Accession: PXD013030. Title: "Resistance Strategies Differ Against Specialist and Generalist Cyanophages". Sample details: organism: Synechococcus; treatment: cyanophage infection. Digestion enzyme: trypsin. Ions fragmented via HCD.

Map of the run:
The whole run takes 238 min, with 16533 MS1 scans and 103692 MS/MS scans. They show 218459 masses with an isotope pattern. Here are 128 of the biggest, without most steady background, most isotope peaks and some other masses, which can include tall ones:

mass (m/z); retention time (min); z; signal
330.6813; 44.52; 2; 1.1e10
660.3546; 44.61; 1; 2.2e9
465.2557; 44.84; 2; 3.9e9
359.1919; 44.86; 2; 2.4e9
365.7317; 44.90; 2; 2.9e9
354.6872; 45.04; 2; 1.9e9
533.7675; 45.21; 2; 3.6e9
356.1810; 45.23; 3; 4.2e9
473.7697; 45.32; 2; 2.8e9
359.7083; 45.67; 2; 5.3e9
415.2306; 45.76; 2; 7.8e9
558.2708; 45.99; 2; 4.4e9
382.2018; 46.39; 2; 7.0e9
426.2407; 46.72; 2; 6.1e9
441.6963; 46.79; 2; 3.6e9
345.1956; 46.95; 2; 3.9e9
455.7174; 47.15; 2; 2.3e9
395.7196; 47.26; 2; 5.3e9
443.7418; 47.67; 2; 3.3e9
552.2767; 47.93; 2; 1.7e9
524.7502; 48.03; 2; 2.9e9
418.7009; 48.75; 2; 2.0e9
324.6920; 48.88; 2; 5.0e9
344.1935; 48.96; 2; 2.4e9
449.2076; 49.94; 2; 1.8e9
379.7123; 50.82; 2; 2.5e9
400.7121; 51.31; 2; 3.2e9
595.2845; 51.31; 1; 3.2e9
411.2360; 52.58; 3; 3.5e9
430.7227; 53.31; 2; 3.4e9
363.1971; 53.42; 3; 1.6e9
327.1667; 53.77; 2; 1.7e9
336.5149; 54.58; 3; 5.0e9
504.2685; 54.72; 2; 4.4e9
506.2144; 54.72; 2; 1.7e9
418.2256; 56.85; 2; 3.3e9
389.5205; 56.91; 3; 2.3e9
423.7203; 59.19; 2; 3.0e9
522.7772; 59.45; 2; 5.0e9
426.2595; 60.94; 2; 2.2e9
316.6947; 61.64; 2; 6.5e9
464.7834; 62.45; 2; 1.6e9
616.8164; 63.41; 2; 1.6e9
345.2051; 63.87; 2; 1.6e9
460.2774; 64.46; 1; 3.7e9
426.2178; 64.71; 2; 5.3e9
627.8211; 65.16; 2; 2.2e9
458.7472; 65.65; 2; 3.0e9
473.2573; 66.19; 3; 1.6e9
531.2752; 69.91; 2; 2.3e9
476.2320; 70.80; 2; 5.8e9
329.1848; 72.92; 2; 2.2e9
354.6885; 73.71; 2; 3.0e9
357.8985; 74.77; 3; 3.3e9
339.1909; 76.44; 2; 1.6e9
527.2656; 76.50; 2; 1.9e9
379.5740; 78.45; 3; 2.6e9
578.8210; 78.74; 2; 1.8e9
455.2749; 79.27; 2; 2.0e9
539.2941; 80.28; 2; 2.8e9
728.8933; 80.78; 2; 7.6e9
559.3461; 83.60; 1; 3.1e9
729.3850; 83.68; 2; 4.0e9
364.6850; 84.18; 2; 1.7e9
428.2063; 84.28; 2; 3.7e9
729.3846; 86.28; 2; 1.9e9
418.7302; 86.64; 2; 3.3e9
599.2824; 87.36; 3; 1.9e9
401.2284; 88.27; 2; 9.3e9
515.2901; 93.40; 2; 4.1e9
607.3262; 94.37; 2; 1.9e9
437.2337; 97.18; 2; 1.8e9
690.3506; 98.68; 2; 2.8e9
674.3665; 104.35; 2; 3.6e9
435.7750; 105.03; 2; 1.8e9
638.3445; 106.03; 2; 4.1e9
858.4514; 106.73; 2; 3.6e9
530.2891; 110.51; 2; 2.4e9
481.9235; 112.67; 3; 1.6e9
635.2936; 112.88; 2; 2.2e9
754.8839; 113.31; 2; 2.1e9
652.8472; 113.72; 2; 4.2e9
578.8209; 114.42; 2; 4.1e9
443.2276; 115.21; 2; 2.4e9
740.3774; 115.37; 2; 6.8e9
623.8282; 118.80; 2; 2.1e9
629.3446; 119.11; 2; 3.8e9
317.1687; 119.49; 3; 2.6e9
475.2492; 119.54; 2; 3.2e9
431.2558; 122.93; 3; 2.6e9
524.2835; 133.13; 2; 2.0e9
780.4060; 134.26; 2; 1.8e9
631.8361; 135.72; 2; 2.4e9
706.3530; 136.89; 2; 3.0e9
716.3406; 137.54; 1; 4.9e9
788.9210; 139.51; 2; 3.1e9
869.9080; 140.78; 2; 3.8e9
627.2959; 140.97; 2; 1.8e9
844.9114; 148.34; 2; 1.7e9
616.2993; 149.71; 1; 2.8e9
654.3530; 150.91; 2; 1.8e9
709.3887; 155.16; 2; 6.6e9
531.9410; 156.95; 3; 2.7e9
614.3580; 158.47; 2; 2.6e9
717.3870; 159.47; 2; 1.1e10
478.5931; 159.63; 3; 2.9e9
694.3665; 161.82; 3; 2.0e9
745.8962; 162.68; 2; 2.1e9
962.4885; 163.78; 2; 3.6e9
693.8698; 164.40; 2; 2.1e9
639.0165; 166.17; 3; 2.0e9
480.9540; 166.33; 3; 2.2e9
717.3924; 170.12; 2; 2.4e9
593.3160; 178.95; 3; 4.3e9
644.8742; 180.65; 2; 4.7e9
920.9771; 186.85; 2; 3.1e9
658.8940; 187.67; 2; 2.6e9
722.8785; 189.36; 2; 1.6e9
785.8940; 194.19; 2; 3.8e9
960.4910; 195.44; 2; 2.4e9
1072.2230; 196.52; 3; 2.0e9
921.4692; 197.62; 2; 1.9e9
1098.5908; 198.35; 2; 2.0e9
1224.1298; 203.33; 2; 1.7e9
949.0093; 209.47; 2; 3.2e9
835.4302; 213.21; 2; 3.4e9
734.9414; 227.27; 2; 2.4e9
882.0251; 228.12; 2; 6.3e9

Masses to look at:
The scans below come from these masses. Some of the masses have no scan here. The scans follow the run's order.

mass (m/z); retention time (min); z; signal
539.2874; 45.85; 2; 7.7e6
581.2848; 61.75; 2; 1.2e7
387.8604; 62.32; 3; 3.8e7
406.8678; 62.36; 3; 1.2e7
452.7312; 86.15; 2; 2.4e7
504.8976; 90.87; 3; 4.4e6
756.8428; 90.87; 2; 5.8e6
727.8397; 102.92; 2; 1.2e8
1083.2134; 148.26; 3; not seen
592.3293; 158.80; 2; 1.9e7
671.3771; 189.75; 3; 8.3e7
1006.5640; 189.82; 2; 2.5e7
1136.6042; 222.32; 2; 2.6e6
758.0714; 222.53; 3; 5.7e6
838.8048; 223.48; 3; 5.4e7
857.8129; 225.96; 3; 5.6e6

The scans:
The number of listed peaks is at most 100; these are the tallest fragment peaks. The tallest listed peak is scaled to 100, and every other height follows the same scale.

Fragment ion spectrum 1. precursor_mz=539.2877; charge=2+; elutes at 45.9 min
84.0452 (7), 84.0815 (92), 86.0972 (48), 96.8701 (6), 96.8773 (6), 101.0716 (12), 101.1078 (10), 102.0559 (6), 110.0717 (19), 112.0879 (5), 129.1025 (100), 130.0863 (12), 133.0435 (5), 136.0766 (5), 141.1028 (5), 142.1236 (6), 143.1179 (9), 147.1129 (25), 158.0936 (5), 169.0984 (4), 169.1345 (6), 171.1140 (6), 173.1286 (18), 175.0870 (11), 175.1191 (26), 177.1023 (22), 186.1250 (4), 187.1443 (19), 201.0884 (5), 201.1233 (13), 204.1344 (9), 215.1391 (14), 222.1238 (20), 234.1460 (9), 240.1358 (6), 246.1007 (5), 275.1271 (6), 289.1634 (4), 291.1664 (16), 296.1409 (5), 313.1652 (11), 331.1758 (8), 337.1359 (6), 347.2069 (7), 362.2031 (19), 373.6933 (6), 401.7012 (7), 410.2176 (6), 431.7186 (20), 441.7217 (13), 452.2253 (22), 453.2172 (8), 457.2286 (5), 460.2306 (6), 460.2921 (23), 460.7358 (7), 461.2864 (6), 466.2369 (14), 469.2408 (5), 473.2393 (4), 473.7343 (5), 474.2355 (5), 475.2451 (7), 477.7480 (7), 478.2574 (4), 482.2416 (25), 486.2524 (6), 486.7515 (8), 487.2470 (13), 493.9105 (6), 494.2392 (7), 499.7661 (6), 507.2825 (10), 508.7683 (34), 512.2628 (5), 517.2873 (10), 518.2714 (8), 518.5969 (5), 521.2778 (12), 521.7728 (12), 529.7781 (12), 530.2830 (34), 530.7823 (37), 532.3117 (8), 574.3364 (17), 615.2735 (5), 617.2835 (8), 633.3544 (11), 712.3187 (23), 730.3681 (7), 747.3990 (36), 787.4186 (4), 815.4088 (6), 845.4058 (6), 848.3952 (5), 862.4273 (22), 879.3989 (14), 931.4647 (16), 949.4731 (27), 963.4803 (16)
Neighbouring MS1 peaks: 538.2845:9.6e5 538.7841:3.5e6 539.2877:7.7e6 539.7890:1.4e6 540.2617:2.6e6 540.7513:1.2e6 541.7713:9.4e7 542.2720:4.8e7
Top hit: KW(+15.99)NTAVAGSK (highly likely, 90%)
Fragment ions: imm K-NH3 (84.0815); a1 (101.1078); y1-H2O (129.1025); y1-NH3 (130.0863); y1 (147.1129); y2 (234.1460); y3 (291.1664); b2-H2O (313.1652); b2 (331.1758); y4 (362.2031); b9-H2O²⁺ (457.2286); b9²⁺ (466.2369); y9²⁺ (475.2451); parent-H2O²⁺ (530.2830); parent-NH3²⁺ (530.7823); y6 (532.3117); y7 (633.3544); y8-NH3 (730.3681); y8 (747.3990); b7 (787.4186); b9 (931.4647); y9 (949.4731)

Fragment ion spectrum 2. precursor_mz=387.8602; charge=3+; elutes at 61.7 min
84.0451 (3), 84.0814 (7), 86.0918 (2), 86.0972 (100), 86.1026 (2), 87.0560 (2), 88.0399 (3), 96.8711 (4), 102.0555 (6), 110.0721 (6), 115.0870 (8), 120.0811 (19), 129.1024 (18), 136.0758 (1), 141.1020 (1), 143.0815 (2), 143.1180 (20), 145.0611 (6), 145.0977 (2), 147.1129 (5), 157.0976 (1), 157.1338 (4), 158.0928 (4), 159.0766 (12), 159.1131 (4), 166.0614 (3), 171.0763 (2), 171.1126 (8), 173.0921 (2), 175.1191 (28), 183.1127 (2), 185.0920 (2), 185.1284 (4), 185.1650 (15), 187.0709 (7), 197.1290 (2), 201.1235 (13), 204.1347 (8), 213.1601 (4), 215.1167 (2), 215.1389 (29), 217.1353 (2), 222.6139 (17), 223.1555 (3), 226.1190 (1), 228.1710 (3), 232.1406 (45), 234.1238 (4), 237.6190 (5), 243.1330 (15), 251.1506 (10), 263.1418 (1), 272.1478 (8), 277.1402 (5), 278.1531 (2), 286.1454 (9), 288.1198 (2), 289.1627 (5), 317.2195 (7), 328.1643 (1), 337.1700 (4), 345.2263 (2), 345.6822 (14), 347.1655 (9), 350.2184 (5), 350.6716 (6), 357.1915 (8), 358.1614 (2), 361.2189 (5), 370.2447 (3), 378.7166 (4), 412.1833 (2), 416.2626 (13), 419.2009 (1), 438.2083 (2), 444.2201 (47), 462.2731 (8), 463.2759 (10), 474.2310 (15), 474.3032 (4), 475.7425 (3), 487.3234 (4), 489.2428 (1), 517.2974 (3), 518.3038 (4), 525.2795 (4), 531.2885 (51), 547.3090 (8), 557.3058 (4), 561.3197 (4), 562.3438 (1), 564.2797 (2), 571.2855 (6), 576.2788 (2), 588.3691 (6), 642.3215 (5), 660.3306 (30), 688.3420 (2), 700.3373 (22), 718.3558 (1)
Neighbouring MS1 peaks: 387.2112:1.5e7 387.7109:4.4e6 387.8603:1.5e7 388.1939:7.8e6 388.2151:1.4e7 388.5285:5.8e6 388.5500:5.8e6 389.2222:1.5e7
Top hit: SGNKSPFPDGR (almost certain, 99%)
Fragment ions: imm K-NH3 (84.0814); imm N (87.0560); imm D (88.0399); imm F (120.0811); b2 (145.0611); y1-NH3 (158.0928); y1 (175.1191); y2-NH3 (215.1167); y4²⁺ (222.6139); y2 (232.1406); b5²⁺ (237.6190); b6-H2O²⁺ (277.1402); b6²⁺ (286.1454); y3 (347.1655); b7-H2O²⁺ (350.6716); y4 (444.2201); b5 (474.2310); b6 (571.2855); y6 (688.3420); b7-H2O (700.3373); b7 (718.3558)

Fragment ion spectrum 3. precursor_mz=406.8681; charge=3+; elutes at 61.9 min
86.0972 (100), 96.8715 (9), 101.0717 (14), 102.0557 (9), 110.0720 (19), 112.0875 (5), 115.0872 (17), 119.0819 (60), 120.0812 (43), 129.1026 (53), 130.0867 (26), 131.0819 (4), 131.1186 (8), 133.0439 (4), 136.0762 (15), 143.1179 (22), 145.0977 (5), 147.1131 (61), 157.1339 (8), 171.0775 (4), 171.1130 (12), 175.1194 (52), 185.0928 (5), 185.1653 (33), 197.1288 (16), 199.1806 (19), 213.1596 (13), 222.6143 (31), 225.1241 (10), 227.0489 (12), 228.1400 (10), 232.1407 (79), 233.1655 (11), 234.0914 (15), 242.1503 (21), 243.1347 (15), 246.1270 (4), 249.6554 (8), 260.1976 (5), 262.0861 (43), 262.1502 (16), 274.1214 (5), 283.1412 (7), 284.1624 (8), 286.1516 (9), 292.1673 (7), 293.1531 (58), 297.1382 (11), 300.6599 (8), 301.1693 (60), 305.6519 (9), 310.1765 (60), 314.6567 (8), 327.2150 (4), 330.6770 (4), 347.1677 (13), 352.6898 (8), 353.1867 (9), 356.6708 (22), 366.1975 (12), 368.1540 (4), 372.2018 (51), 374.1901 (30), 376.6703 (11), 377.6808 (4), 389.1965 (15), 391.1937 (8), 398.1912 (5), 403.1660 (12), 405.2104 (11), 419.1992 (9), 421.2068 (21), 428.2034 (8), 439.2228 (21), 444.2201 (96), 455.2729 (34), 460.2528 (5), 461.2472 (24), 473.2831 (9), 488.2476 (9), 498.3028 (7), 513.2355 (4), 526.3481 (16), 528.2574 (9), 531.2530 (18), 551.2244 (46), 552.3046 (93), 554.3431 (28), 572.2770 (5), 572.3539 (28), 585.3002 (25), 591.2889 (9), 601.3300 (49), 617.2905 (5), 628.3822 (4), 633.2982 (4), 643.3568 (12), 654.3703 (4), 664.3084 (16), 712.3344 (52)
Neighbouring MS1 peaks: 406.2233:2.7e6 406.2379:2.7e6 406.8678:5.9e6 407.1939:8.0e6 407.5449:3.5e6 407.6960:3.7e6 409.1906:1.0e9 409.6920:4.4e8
Top hit: (+57.02)-SGNKSPFPDGR (less likely, 35%); or SGNK(+57.02)SPFPDGR (less likely, 25%)
Fragment ions under the best match: imm R-NH3 (112.0875); imm F (120.0812); y1 (175.1194); b4²⁺ (222.6143); y2 (232.1407); b6-H2O²⁺ (305.6519); b6²⁺ (314.6567); y3 (347.1677); b8-NH3²⁺ (428.2034); b4 (444.2201); b5 (531.2530); y5 (591.2889)

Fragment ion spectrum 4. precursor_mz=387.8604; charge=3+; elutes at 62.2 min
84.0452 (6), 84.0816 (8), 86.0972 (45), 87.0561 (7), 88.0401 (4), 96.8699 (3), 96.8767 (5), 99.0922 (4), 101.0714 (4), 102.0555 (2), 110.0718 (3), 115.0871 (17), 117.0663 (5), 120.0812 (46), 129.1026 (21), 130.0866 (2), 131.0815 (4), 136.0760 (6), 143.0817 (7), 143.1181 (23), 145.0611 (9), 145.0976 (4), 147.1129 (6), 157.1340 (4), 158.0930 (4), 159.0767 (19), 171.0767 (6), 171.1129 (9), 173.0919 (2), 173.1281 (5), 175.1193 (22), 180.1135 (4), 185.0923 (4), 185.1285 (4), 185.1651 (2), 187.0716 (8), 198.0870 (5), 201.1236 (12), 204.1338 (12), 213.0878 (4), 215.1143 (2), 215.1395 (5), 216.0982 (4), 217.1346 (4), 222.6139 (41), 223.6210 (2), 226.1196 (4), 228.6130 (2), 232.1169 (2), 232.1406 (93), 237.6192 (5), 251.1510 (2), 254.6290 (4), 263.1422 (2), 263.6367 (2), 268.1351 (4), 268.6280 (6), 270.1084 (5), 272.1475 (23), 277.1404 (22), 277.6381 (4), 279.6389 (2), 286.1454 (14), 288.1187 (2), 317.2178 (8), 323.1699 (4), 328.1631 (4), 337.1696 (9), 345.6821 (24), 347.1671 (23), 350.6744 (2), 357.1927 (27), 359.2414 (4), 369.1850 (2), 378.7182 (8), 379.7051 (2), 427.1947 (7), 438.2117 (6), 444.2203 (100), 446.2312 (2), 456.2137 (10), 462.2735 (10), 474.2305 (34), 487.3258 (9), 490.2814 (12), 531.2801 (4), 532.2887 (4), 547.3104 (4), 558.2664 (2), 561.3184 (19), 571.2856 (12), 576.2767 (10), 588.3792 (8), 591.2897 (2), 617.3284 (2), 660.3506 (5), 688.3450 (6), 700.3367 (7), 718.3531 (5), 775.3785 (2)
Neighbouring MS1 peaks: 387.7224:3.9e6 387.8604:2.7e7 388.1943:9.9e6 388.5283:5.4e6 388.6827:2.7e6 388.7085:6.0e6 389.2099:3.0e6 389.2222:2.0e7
Same precursor as scan 2 and at about the same time. Shared peaks include that scan's b6²⁺, b7, y1, y2, y3, y4, y4²⁺ and y6.
Top hit: SGNKSPFPDGR (almost certain, 99%)
Fragment ions: imm K-NH3 (84.0816); imm N (87.0561); imm D (88.0401); a2 (117.0663); imm F (120.0812); b2 (145.0611); y1-NH3 (158.0930); y1 (175.1193); internal SP (185.0923); internal PD (213.0878); y2-NH3 (215.1143); y4²⁺ (222.6139); b5-H2O²⁺ (228.6130); y2 (232.1406); b5²⁺ (237.6192); internal PDG (270.1084); b6-H2O²⁺ (277.1404); b6²⁺ (286.1454); y3 (347.1671); b7-H2O²⁺ (350.6744); b4-H2O (369.1850); y4-NH3 (427.1947); y4 (444.2203); b5 (474.2305); b6 (571.2856); y5 (591.2897); y6 (688.3450); b7-H2O (700.3367); b7 (718.3531); y7 (775.3785)

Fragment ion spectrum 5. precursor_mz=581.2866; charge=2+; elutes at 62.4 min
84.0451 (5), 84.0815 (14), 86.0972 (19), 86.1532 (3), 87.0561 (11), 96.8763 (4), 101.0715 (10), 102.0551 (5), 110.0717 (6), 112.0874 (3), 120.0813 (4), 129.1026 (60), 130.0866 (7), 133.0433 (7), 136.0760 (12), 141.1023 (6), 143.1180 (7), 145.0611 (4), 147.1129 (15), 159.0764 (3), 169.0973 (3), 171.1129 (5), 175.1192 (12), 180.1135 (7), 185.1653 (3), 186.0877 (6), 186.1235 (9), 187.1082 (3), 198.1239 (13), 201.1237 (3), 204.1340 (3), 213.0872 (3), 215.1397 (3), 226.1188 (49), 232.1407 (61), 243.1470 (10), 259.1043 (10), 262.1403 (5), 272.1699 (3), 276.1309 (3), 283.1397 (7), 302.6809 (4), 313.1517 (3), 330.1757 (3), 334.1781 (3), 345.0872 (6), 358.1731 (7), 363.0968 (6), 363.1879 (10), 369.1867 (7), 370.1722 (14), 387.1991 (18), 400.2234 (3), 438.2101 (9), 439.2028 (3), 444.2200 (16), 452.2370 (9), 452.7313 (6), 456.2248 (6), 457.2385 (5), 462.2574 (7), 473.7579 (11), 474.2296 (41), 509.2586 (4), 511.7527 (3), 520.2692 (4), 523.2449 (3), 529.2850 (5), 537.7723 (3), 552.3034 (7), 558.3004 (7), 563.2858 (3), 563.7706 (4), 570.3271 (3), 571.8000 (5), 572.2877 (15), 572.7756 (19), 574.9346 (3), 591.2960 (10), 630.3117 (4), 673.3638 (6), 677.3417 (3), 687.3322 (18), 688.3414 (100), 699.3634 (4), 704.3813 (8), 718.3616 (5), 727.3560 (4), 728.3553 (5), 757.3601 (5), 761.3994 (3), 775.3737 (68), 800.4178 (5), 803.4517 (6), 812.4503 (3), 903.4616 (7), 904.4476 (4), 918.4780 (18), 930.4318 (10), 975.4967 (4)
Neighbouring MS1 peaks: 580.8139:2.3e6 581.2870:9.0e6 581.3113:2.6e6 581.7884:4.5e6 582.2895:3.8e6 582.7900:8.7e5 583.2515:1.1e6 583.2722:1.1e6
The same neutral mass as scan 2, in a different charge state. Shared peaks include scan 2's b2, b5, y1, y2, y4 and y6.
Top hit: SGNKSPFPDGR (almost certain, 99%)
Fragment ions: imm K-NH3 (84.0815); imm N (87.0561); imm R-NH3 (112.0874); imm F (120.0813); b2 (145.0611); y1 (175.1192); internal PD (213.0872); y2 (232.1407); internal NK (243.1470); b3 (259.1043); internal NKS (330.1757); b4-H2O (369.1867); b4-NH3 (370.1722); b4 (387.1991); y4 (444.2200); y8²⁺ (452.2370); b5-H2O (456.2248); b5 (474.2296); y9²⁺ (509.2586); y10²⁺ (537.7723); parent-H2O²⁺ (572.2877); parent-NH3²⁺ (572.7756); y6 (688.3414); y7-H2O (757.3601); y7 (775.3737); y8 (903.4616); b9 (930.4318)

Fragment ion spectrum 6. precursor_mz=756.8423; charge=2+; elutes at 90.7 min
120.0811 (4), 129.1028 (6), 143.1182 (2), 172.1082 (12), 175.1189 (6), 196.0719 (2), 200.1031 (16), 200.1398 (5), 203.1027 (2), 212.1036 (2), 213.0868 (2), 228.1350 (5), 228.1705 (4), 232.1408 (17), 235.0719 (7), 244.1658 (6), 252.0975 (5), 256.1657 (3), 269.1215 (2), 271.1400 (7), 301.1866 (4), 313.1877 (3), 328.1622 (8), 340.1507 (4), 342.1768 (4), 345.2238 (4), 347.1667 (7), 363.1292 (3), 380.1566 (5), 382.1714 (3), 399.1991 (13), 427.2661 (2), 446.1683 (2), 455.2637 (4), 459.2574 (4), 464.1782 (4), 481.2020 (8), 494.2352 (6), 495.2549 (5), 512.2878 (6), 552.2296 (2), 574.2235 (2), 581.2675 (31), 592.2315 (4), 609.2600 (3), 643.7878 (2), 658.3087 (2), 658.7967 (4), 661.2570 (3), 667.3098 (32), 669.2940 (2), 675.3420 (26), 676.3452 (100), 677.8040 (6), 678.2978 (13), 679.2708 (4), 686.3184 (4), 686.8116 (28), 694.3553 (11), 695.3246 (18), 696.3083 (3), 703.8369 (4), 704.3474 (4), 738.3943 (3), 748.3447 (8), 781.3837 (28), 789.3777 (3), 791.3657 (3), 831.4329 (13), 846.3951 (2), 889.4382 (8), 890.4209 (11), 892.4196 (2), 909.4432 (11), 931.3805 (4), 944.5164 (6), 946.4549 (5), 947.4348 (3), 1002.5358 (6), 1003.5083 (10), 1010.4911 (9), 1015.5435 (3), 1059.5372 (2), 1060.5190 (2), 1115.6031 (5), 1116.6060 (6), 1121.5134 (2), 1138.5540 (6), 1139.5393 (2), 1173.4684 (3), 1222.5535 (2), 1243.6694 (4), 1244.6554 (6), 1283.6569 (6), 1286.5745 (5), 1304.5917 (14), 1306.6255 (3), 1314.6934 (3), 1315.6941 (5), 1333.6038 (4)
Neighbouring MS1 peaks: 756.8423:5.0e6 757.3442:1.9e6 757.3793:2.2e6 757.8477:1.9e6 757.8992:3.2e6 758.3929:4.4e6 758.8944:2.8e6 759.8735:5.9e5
Top hit: (+42.01)-M(+15.99)QGQTQSISFDGR (almost certain, 99%)
Fragment ions: imm F (120.0811); y1 (175.1189); y2 (232.1408); y3 (347.1667); y4 (494.2352); y5 (581.2675); y6-H2O (676.3452); y6 (694.3553); y7 (781.3837); y8-NH3 (892.4196); y8 (909.4432); y9 (1010.4911); y10-NH3 (1121.5134); y10 (1138.5540)

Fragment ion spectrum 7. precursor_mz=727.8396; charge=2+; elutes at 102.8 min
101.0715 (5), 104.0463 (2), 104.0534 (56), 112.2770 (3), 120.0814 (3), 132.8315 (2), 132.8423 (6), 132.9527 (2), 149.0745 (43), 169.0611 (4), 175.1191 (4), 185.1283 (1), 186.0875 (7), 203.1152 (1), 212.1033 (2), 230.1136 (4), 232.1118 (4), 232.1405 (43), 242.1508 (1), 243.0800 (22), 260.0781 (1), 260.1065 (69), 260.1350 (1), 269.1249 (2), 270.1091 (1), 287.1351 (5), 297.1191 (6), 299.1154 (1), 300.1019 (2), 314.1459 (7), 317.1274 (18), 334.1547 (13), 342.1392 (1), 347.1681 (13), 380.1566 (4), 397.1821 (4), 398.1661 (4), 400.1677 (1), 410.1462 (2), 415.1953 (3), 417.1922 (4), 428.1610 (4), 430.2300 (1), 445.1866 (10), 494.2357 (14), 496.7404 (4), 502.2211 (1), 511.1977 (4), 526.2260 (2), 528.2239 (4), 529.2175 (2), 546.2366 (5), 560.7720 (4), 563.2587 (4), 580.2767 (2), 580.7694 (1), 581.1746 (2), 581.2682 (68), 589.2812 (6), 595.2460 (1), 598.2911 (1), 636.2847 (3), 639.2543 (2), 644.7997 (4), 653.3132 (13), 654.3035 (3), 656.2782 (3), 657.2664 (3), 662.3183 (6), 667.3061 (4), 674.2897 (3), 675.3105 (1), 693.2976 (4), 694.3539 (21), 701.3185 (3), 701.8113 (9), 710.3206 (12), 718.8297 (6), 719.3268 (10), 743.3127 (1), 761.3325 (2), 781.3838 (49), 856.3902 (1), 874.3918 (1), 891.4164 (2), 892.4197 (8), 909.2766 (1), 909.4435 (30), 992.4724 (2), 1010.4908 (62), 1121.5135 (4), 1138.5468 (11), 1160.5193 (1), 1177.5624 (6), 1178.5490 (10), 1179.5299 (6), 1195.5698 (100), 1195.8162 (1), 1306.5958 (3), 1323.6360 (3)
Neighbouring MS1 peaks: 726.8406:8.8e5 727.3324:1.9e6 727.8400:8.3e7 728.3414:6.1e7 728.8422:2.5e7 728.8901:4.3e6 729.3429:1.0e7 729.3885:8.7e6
Relative to scan 6, the neutral mass is about 58.01 Da lighter. Recurring here: that scan's y3, y4, y5, y6, y7, y8, y9 and y10.
Top hit: MQGQTQSISFDGR (almost certain, 99%)
Fragment ions: imm Q (101.0715); imm M (104.0534); imm F (120.0814); y1 (175.1191); internal QG (186.0875); internal QT-H2O (212.1033); internal QT (230.1136); a2 (232.1118); y2 (232.1405); b2-NH3 (243.0800); b2 (260.1065); internal GQT-H2O (269.1249); internal GQT (287.1351); b3-H2O (299.1154); b3-NH3 (300.1019); internal QGQ (314.1459); b3 (317.1274); y3 (347.1681); internal QGQT (415.1953); a4 (417.1922); b4-NH3 (428.1610); internal TQSI (430.2300); b4 (445.1866); y4 (494.2357); y9-H2O²⁺ (496.7404); b5-H2O (528.2239); b5 (546.2366); y10-H2O²⁺ (560.7720); y5-H2O (563.2587); y5 (581.2682); y11-H2O²⁺ (589.2812); y11²⁺ (598.2911); y12-H2O²⁺ (653.3132); b6-H2O (656.2782); b6-NH3 (657.2664); y12²⁺ (662.3183); b6 (674.2897); y6 (694.3539); parent-H2O²⁺ (718.8297); parent-NH3²⁺ (719.3268); b7-H2O (743.3127); b7 (761.3325); y7 (781.3838); y8-NH3 (892.4197); y8 (909.4435); y9-H2O (992.4724); y9 (1010.4908); y10-NH3 (1121.5135); y10 (1138.5468); y11-H2O (1177.5624); y11-NH3 (1178.5490); y11 (1195.5698); y12-NH3 (1306.5958); y12 (1323.6360)

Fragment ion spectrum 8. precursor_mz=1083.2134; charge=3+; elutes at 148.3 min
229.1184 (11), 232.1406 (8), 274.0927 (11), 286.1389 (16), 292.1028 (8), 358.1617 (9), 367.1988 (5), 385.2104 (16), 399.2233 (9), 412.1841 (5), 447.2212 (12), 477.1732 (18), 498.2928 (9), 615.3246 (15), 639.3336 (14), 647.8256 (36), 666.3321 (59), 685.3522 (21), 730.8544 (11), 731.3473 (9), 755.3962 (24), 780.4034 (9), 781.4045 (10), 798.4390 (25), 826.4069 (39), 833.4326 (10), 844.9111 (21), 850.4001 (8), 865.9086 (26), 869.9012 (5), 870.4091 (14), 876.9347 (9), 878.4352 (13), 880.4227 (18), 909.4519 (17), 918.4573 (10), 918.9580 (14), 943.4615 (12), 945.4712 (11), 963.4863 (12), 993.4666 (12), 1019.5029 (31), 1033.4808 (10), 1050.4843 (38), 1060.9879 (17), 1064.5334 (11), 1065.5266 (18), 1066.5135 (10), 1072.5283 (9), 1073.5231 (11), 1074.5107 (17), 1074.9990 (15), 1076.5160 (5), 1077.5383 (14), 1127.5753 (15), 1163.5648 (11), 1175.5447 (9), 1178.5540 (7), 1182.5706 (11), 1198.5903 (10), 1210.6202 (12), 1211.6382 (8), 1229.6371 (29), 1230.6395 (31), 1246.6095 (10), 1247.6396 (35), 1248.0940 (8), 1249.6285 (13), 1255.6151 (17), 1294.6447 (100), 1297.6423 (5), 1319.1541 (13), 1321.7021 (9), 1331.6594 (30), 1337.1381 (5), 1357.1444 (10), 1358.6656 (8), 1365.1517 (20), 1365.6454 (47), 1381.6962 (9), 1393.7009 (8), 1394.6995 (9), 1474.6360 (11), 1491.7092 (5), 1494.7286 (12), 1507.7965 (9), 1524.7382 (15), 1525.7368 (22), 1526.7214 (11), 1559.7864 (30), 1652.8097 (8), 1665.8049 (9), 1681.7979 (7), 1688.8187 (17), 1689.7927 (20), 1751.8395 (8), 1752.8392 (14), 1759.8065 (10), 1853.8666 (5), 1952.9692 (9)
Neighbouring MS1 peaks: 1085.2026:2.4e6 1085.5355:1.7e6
Top hit: DLGIEQVKPETPTQDTTVPAYLEK(+58.01)QC(+57.02)TK (less likely, 30%)
Fragment ions: b2 (229.1184); b3 (286.1389); b4 (399.2233); b7 (755.3962); b15²⁺ (826.4069); b16²⁺ (876.9347); b17-H2O²⁺ (918.4573); b17-NH3²⁺ (918.9580); y17²⁺ (1019.5029); parent-NH3³⁺ (1077.5383); y9 (1198.5903); b11 (1210.6202); y11 (1394.6995); b26-H2O²⁺ (1491.7092); b16 (1752.8392); b18 (1952.9692)

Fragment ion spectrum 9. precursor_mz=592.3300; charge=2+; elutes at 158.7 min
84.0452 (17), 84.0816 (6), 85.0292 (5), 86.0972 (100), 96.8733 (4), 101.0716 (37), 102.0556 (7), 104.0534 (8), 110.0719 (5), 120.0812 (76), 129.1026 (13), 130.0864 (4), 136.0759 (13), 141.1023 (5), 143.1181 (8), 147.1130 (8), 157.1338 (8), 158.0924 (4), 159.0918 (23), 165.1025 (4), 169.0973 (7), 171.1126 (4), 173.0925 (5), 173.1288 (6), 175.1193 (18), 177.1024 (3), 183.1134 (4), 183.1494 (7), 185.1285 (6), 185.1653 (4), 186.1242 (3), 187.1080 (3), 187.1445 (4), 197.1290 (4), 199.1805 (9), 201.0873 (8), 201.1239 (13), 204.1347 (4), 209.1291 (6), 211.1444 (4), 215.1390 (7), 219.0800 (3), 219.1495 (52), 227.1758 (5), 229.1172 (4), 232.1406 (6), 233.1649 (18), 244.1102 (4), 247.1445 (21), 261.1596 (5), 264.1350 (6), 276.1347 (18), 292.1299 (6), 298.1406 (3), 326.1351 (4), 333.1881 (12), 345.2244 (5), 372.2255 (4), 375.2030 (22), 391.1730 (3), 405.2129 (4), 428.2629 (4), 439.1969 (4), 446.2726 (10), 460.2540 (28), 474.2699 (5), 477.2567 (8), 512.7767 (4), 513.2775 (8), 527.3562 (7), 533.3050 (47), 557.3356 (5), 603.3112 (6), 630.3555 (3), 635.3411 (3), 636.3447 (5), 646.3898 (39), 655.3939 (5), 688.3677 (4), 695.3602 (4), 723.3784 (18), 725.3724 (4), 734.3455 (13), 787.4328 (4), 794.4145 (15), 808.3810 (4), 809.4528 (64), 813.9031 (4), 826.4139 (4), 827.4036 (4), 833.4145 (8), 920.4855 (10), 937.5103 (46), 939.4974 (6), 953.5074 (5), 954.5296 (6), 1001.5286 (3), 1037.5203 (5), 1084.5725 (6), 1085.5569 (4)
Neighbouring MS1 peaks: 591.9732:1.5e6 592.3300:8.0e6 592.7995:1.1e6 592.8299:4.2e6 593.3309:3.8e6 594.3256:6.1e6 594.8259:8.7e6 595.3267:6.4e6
Top hit: VFQYLSLTGR (almost certain, 99%)
Fragment ions: imm Q-NH3 (84.0452); imm L/I (86.0972); imm Q (101.0716); imm F (120.0812); imm Y (136.0759); y1-NH3 (158.0924); internal LS-CO (173.1288); y1 (175.1193); internal LS-H2O (183.1134); internal LT-CO (187.1445); internal LT-H2O (197.1290); internal LS (201.1239); internal LT (215.1390); a2 (219.1495); y2 (232.1406); b2 (247.1445); internal QY-CO (264.1350); internal FQ (276.1347); internal QY (292.1299); y3 (333.1881); b3 (375.2030); internal QYL (405.2129); y4-H2O (428.2629); internal FQY (439.1969); y4 (446.2726); y8-H2O²⁺ (460.2540); y5 (533.3050); y6 (646.3898); y7 (809.4528); y8-NH3 (920.4855); y8 (937.5103); y9 (1084.5725)

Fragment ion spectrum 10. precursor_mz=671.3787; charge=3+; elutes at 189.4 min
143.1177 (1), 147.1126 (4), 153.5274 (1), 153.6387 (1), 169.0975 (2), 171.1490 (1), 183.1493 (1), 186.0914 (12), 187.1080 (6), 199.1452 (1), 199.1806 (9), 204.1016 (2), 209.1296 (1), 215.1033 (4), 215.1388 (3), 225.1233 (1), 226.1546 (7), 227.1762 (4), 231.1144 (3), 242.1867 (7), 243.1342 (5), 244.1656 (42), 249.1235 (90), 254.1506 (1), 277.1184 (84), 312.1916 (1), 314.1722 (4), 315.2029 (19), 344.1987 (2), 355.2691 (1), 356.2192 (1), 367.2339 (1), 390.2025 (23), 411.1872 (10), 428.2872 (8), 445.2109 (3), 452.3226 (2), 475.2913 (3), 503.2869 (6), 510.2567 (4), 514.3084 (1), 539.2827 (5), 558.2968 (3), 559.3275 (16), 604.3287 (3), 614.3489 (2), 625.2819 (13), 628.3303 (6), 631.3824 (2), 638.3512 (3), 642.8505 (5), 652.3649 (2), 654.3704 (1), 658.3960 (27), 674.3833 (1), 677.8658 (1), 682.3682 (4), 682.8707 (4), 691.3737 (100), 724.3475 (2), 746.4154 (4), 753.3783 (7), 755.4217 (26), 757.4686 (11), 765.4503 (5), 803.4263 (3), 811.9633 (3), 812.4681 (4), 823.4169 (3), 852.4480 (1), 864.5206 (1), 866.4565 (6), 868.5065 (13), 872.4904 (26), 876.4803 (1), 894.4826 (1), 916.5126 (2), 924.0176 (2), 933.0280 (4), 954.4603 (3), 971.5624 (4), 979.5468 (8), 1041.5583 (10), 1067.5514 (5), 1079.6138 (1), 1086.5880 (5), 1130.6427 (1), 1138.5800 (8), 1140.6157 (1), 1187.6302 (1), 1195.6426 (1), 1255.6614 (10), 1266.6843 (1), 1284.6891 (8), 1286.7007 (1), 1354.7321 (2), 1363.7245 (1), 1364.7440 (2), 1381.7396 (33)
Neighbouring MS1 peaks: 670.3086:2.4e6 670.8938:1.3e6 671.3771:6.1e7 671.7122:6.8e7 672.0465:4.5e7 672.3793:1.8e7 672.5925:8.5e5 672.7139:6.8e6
Top hit: FELIKPPTDVDVVMIAPK (almost certain, 99%)
Fragment ions: y1 (147.1126); internal AP (169.0975); internal VV-CO (171.1490); internal DV-CO (187.1080); internal VV (199.1452); internal LI-CO (199.1806); internal DV (215.1033); internal EL-CO (215.1388); internal EL-H2O (225.1233); y2-H2O (226.1546); internal LI (227.1762); internal VM (231.1144); internal IK (242.1867); internal EL (243.1342); y2 (244.1656); a2 (249.1235); b2 (277.1184); internal VDV (314.1722); y3 (315.2029); internal VMI (344.1987); internal LIK (355.2691); internal ELI (356.2192); b3 (390.2025); internal PPTD (411.1872); y4 (428.2872); internal DVVM (445.2109); internal LIKP (452.3226); a4 (475.2913); b4 (503.2869); internal PPTDV (510.2567); y5 (559.3275); b5-NH3 (614.3489); internal PPTDVD (625.2819); b11²⁺ (628.3303); b5 (631.3824); y12²⁺ (642.8505); y6 (658.3960); b12²⁺ (677.8658); y13-H2O²⁺ (682.3682); y13-H2O²⁺ isotope (682.8707); y13²⁺ (691.3737); y14-H2O²⁺ (746.4154); y14²⁺ (755.4217); y7 (757.4686); y15²⁺ (811.9633); y15²⁺ isotope (812.4681); y16²⁺ (868.5065); y8 (872.4904); y17-H2O²⁺ (924.0176); y17²⁺ (933.0280); y9 (971.5624); b9 (1041.5583); y10 (1086.5880); y11 (1187.6302); b11 (1255.6614); y12-H2O (1266.6843); y12 (1284.6891); b12 (1354.7321); y13-H2O (1363.7245); y13 (1381.7396)

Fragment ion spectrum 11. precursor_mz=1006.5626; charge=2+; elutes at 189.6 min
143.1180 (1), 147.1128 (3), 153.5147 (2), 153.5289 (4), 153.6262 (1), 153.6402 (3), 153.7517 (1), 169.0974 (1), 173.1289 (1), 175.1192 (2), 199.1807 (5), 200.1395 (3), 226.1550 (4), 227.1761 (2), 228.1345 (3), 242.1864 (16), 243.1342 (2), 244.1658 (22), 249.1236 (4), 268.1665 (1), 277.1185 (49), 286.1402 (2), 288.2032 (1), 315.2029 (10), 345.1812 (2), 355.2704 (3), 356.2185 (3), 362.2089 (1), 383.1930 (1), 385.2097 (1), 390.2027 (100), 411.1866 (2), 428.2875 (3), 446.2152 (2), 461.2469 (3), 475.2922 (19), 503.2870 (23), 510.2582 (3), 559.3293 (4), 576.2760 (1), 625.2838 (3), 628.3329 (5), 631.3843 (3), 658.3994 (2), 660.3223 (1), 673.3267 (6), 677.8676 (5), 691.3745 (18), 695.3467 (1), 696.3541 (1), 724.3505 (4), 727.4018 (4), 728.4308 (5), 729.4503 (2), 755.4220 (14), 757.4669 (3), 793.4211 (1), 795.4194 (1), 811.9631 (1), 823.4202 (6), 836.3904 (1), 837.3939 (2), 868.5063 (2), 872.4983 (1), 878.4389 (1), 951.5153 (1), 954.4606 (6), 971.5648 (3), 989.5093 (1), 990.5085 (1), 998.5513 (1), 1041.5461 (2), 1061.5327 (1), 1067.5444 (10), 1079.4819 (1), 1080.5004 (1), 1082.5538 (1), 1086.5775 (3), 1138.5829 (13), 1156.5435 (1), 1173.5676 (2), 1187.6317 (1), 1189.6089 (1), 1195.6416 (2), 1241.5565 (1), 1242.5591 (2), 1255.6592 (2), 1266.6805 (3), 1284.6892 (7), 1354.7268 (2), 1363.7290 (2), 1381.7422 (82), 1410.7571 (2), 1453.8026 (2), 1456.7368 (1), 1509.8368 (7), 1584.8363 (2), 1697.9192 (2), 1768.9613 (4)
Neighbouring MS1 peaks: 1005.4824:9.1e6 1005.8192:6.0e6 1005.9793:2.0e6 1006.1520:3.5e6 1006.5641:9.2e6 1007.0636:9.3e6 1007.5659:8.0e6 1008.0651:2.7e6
Same neutral mass as scan 10, at another charge and at about the same time. Recurring here: that scan's y9, y11, y12, y13, y13²⁺, y14²⁺, y15²⁺ and y16²⁺.
Top hit: FELIKPPTDVDVVMIAPK (almost certain, 99%)
Fragment ions: y1 (147.1128); internal AP (169.0974); internal LI-CO (199.1807); y2-H2O (226.1550); internal LI (227.1761); internal IK (242.1864); internal EL (243.1342); y2 (244.1658); a2 (249.1236); b2 (277.1185); y3 (315.2029); internal LIK (355.2704); internal ELI (356.2185); a3 (362.2089); b3 (390.2027); internal PPTD (411.1866); y4 (428.2875); a4 (475.2922); b4 (503.2870); internal PPTDV (510.2582); y5 (559.3293); internal PPTDVD (625.2838); b11²⁺ (628.3329); b5 (631.3843); y6 (658.3994); b12²⁺ (677.8676); y13²⁺ (691.3745); b13²⁺ (727.4018); b6 (728.4308); y14²⁺ (755.4220); y7 (757.4669); y15²⁺ (811.9631); y16²⁺ (868.5063); y8 (872.4983); y9 (971.5648); y11 (1187.6317); b11 (1255.6592); y12-H2O (1266.6805); y12 (1284.6892); b12 (1354.7268); y13-H2O (1363.7290); y13 (1381.7422); b13 (1453.8026); y14 (1509.8368); b14 (1584.8363); b15 (1697.9192); b16 (1768.9613)

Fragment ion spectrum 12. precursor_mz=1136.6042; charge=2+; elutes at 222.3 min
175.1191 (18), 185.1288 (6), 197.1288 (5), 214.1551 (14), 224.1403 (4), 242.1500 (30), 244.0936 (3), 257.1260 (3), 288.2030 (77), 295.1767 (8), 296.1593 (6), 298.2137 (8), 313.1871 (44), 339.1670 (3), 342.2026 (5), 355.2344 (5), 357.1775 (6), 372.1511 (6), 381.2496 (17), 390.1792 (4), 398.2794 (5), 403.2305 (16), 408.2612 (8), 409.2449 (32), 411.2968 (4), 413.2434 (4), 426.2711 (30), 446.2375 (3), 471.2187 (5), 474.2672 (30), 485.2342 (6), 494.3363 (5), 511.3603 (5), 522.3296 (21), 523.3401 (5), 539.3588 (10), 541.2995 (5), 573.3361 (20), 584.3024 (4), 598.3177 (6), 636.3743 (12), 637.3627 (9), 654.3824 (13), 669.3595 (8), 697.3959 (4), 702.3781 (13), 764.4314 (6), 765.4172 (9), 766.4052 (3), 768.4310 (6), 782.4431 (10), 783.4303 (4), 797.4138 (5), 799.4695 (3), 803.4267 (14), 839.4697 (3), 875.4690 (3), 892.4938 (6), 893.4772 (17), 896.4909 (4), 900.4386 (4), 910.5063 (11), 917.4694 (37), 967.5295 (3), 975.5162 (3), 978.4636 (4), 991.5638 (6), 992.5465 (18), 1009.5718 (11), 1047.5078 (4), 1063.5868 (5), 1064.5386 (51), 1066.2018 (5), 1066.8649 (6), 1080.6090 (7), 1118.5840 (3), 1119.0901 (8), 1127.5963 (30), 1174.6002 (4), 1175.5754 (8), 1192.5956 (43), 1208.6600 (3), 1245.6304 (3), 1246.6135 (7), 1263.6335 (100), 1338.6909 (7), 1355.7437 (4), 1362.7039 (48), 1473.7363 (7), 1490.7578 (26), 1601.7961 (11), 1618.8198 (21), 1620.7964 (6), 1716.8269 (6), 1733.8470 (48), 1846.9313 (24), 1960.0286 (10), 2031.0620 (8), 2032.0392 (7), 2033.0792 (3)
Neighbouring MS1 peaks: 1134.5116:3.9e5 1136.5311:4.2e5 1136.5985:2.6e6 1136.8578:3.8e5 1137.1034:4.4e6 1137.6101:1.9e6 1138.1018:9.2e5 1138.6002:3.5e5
Top hit: QLALLDQQVAQFNTEVADLR (almost certain, 99%)
Fragment ions: y1 (175.1191); internal LA (185.1288); a2 (214.1551); b2-H2O (224.1403); b2 (242.1500); internal DQ (244.0936); internal QQ (257.1260); y2 (288.2030); b3-H2O (295.1767); b3-NH3 (296.1593); internal LAL (298.2137); b3 (313.1871); internal LLD (342.2026); internal LDQ (357.1775); internal DQQ (372.1511); internal QFN (390.1792); a4 (398.2794); y3 (403.2305); b4-H2O (408.2612); b4-NH3 (409.2449); internal LALL (411.2968); b4 (426.2711); internal VAQF (446.2375); internal DQQV (471.2187); y4 (474.2672); internal LDQQ (485.2342); a5 (511.3603); b5-NH3 (522.3296); b5 (539.3588); y5 (573.3361); b6-H2O (636.3743); b6-NH3 (637.3627); b6 (654.3824); y6 (702.3781); b7-H2O (764.4314); b7-NH3 (765.4172); b7 (782.4431); y7 (803.4267); b8-H2O (892.4938); b8-NH3 (893.4772); y8-NH3 (900.4386); b8 (910.5063); y8 (917.4694); b9-H2O (991.5638); b9-NH3 (992.5465); b9 (1009.5718); y9-NH3 (1047.5078); b10-NH3 (1063.5868); y9 (1064.5386); b10 (1080.6090); parent-H2O²⁺ (1127.5963); y10-NH3 (1175.5754); y10 (1192.5956); b11 (1208.6600); y11-H2O (1245.6304); y11-NH3 (1246.6135); y11 (1263.6335); b12 (1355.7437); y12 (1362.7039); y13-NH3 (1473.7363); y13 (1490.7578); y14-NH3 (1601.7961); y14 (1618.8198); y15-NH3 (1716.8269); y15 (1733.8470); y16 (1846.9313); y17 (1960.0286); y18 (2031.0620)

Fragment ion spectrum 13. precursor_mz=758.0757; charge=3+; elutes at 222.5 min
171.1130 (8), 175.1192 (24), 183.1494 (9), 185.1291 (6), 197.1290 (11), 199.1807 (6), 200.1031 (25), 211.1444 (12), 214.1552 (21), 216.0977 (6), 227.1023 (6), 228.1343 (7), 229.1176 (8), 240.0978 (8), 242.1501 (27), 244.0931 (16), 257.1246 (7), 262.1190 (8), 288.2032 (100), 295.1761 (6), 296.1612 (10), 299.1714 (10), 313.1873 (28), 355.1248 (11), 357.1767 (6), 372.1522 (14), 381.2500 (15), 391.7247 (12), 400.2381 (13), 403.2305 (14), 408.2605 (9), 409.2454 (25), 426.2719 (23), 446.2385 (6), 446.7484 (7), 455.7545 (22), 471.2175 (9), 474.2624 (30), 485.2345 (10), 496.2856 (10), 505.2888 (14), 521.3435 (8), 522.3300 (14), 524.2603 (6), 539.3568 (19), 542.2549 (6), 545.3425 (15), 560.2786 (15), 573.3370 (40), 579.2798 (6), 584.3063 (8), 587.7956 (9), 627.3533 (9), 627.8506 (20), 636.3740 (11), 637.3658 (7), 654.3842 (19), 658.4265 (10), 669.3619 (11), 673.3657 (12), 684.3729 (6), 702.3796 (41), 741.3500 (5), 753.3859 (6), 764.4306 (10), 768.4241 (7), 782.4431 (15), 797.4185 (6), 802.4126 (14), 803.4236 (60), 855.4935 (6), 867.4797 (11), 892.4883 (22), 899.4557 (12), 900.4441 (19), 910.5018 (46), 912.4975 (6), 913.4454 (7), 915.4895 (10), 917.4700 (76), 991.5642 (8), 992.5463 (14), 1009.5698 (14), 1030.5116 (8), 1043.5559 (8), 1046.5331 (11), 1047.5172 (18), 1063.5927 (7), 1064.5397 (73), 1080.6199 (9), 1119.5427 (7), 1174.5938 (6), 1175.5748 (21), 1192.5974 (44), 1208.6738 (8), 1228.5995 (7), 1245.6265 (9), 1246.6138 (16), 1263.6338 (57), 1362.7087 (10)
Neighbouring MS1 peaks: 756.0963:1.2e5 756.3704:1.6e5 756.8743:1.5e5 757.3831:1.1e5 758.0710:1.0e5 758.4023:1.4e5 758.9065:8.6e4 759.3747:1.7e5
Same neutral mass as scan 12, at another charge and at about the same time. Recurring here: scan 12's y5, y6, y7, y8, y9, y10, y11 and y12.
Top hit: QLALLDQQVAQFNTEVADLR (highly likely, 90%)
Fragment ions: internal VA (171.1130); y1 (175.1192); internal LA (185.1291); internal AQ (200.1031); a2 (214.1552); internal NT (216.0977); internal QV (228.1343); internal LD (229.1176); b2 (242.1501); internal DQ (244.0931); internal QQ (257.1246); internal FN (262.1190); y2 (288.2032); b3-H2O (295.1761); b3-NH3 (296.1612); internal QVA (299.1714); b3 (313.1873); internal LDQ (357.1767); internal DQQ (372.1522); y3 (403.2305); b4-H2O (408.2605); b4-NH3 (409.2454); b4 (426.2719); internal VAQF (446.2385); internal DQQV (471.2175); internal LDQQ (485.2345); b5-H2O (521.3435); b5-NH3 (522.3300); y9-NH3²⁺ (524.2603); b5 (539.3568); y5 (573.3370); y10-H2O²⁺ (587.7956); b6-H2O (636.3740); b6 (654.3842); y6-H2O (684.3729); y6 (702.3796); b7-H2O (764.4306); b7 (782.4431); y7 (803.4236); b8-H2O (892.4883); y8-H2O (899.4557); y8-NH3 (900.4441); b8 (910.5018); y8 (917.4700); b9-H2O (991.5642); b9-NH3 (992.5463); b9 (1009.5698); y9-H2O (1046.5331); y9-NH3 (1047.5172); y9 (1064.5397); y10-H2O (1174.5938); y10-NH3 (1175.5748); y10 (1192.5974); b11 (1208.6738); y11-H2O (1245.6265); y11-NH3 (1246.6138); y11 (1263.6338); y12 (1362.7087)

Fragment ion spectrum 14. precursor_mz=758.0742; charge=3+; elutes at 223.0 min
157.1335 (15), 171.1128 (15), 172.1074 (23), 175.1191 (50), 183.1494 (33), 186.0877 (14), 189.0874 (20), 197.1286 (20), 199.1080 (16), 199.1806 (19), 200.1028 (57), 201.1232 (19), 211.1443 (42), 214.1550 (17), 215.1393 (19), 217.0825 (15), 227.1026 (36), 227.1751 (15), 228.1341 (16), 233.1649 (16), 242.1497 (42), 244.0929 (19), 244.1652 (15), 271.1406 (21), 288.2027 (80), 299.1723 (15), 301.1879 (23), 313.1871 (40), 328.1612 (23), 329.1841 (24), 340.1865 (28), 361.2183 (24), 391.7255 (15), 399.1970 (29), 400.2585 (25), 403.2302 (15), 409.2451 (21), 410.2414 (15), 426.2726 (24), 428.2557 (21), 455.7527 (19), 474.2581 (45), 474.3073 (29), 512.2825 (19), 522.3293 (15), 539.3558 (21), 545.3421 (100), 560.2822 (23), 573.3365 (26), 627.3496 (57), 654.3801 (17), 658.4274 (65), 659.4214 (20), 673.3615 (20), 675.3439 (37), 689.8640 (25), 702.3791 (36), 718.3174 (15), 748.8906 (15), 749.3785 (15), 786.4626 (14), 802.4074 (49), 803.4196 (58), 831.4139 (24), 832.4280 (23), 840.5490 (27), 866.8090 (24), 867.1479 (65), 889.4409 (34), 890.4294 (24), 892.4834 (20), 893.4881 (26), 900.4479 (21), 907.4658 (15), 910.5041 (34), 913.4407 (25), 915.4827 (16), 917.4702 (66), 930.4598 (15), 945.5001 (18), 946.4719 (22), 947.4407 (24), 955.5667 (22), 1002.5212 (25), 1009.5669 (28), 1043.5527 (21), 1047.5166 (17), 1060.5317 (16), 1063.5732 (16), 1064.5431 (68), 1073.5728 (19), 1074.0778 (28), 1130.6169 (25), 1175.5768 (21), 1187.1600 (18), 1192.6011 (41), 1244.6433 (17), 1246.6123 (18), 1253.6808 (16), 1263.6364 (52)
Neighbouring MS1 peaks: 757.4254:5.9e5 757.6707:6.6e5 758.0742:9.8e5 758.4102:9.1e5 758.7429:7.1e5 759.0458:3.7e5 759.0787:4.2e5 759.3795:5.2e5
The same precursor as scan 13. Recurring here: scan 13's y3, y5, y6, y7, y8, y9, y10 and y11.
Top hit: QLALLDQQVAQFNTEVADLR (almost certain, 99%)
Fragment ions: y1 (175.1191); a2 (214.1550); b2 (242.1497); y2 (288.2027); internal QVA (299.1723); b3 (313.1871); y3 (403.2302); b4-NH3 (409.2451); b4 (426.2726); b5-NH3 (522.3293); b5 (539.3558); y5 (573.3365); b6 (654.3801); y6 (702.3791); y7 (803.4196); b8-H2O (892.4834); y8-NH3 (900.4479); b8 (910.5041); y8 (917.4702); b9 (1009.5669); y9-NH3 (1047.5166); b10-NH3 (1063.5732); y9 (1064.5431); y10-NH3 (1175.5768); y10 (1192.6011); y11-NH3 (1246.6123); y11 (1263.6364)

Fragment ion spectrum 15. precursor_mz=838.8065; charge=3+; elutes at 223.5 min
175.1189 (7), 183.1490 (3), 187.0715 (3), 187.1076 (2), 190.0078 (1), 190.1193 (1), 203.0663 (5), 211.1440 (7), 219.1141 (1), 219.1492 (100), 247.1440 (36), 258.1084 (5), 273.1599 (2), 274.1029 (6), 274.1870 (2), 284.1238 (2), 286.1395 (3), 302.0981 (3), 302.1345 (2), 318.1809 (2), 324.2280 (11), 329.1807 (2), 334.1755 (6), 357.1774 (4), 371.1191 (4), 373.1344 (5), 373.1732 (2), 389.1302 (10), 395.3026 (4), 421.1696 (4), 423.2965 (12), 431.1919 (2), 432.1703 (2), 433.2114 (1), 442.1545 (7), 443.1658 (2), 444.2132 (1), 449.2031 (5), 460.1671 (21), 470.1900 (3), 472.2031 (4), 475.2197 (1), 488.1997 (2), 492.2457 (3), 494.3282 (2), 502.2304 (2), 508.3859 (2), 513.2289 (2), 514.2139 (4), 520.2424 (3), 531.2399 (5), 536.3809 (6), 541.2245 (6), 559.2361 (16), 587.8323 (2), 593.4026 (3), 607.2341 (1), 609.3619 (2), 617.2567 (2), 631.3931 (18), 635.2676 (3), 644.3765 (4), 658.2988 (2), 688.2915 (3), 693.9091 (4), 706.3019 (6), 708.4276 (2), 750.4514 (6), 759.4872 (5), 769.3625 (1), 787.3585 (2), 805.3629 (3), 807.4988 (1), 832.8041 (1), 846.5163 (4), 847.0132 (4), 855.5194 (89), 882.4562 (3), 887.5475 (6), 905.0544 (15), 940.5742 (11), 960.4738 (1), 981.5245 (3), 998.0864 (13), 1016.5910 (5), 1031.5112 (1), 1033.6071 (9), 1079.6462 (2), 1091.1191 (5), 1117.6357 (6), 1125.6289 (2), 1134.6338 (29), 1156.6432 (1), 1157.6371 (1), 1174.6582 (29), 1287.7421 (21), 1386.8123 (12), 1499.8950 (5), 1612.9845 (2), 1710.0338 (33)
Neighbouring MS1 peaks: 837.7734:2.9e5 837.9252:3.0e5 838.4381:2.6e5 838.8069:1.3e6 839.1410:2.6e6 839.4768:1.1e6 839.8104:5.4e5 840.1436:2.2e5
Top hit: FVSDADAVPLLVLGTEQKPFLVR (almost certain, 99%)
Fragment ions: y1 (175.1189); internal PL-CO (183.1490); internal DA (187.0715); internal VS (187.1076); internal SD (203.0663); internal PL (211.1440); a2 (219.1492); b2 (247.1440); internal EQ (258.1084); internal SDA (274.1029); y2 (274.1870); internal VSD-H2O (284.1238); internal DAV (286.1395); internal DAD (302.0981); internal VSD (302.1345); internal PLL (324.2280); b3 (334.1755); internal ADAV (357.1774); internal DADA (373.1344); internal VSDA (373.1732); internal SDAD (389.1302); internal VPLL (423.2965); b4-H2O (431.1919); b4 (449.2031); a5 (492.2457); b5-H2O (502.2304); b5 (520.2424); internal PLLVL (536.3809); y10²⁺ (587.8323); internal PLLVLG (593.4026); b6-H2O (617.2567); y5 (631.3931); b6 (635.2676); y11²⁺ (644.3765); b7-H2O (688.2915); y12²⁺ (693.9091); b7 (706.3019); y13²⁺ (750.4514); y6 (759.4872); b8-H2O (787.3585); parent-H2O³⁺ (832.8041); y15-H2O²⁺ (846.5163); y15-NH3²⁺ (847.0132); y15²⁺ (855.5194); y7 (887.5475); y16²⁺ (905.0544); y17²⁺ (940.5742); y18²⁺ (998.0864); y8 (1016.5910); y19²⁺ (1033.6071); y20²⁺ (1091.1191); y9 (1117.6357); y21-H2O²⁺ (1125.6289); y21²⁺ (1134.6338); y10-H2O (1156.6432); y10-NH3 (1157.6371); y10 (1174.6582); y11 (1287.7421); y12 (1386.8123); y13 (1499.8950); y14 (1612.9845); y15 (1710.0338)

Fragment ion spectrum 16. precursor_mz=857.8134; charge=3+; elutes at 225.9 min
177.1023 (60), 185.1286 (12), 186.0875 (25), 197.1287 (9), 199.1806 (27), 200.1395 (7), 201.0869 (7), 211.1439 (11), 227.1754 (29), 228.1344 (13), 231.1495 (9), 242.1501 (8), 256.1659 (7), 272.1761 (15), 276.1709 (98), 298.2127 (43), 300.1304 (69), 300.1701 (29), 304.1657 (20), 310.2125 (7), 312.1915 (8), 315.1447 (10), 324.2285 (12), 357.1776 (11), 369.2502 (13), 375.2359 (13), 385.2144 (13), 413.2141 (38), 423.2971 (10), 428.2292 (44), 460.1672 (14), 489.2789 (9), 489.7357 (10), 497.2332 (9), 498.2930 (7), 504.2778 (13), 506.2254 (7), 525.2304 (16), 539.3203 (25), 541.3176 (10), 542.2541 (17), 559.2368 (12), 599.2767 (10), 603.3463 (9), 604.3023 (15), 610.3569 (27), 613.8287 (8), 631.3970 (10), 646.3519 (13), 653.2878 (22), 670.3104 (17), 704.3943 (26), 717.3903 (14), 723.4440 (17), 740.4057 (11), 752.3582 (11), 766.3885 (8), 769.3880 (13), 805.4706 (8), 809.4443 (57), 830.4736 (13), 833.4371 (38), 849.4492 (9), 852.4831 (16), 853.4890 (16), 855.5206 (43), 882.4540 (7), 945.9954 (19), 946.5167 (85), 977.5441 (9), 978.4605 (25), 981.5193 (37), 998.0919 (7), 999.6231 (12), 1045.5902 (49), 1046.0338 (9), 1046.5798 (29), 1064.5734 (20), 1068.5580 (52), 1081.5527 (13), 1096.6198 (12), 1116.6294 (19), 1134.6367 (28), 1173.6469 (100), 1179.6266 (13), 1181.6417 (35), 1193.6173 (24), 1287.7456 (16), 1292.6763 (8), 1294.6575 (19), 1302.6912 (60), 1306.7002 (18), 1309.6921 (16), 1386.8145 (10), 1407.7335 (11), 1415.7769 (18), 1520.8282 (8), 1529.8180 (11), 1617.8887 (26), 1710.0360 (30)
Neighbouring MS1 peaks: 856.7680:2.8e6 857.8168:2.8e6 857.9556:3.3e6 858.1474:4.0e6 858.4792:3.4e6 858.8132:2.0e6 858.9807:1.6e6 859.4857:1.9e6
Top hit: (+57.02)-FVSDADAVPLLVLGTEQKPFLVR (less likely, 35%)
Fragment ions: a1 (177.1023); a2 (276.1709); b2 (304.1657); b4 (506.2254); y5 (631.3970); y15²⁺ (855.5206); y18²⁺ (998.0919); y21²⁺ (1134.6367); y11 (1287.7456); y12 (1386.8145); y15 (1710.0360)

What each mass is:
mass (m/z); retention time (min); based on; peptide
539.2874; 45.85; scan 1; KW(+15.99)NTAVAGSK
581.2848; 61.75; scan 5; SGNKSPFPDGR
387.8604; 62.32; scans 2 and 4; SGNKSPFPDGR
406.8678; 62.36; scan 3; (+57.02)-SGNKSPFPDGR (only a guess)
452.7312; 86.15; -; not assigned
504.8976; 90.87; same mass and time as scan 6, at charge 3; (+42.01)-M(+15.99)QGQTQSISFDGR
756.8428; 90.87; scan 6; (+42.01)-M(+15.99)QGQTQSISFDGR
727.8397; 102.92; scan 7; MQGQTQSISFDGR
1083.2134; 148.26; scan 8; DLGIEQVKPETPTQDTTVPAYLEK(+58.01)QC(+57.02)TK (only a guess)
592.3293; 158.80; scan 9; VFQYLSLTGR
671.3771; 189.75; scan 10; FELIKPPTDVDVVMIAPK
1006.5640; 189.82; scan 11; FELIKPPTDVDVVMIAPK
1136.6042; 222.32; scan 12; QLALLDQQVAQFNTEVADLR
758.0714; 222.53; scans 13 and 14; QLALLDQQVAQFNTEVADLR
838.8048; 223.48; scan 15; FVSDADAVPLLVLGTEQKPFLVR
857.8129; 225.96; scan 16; (+57.02)-FVSDADAVPLLVLGTEQKPFLVR (only a guess)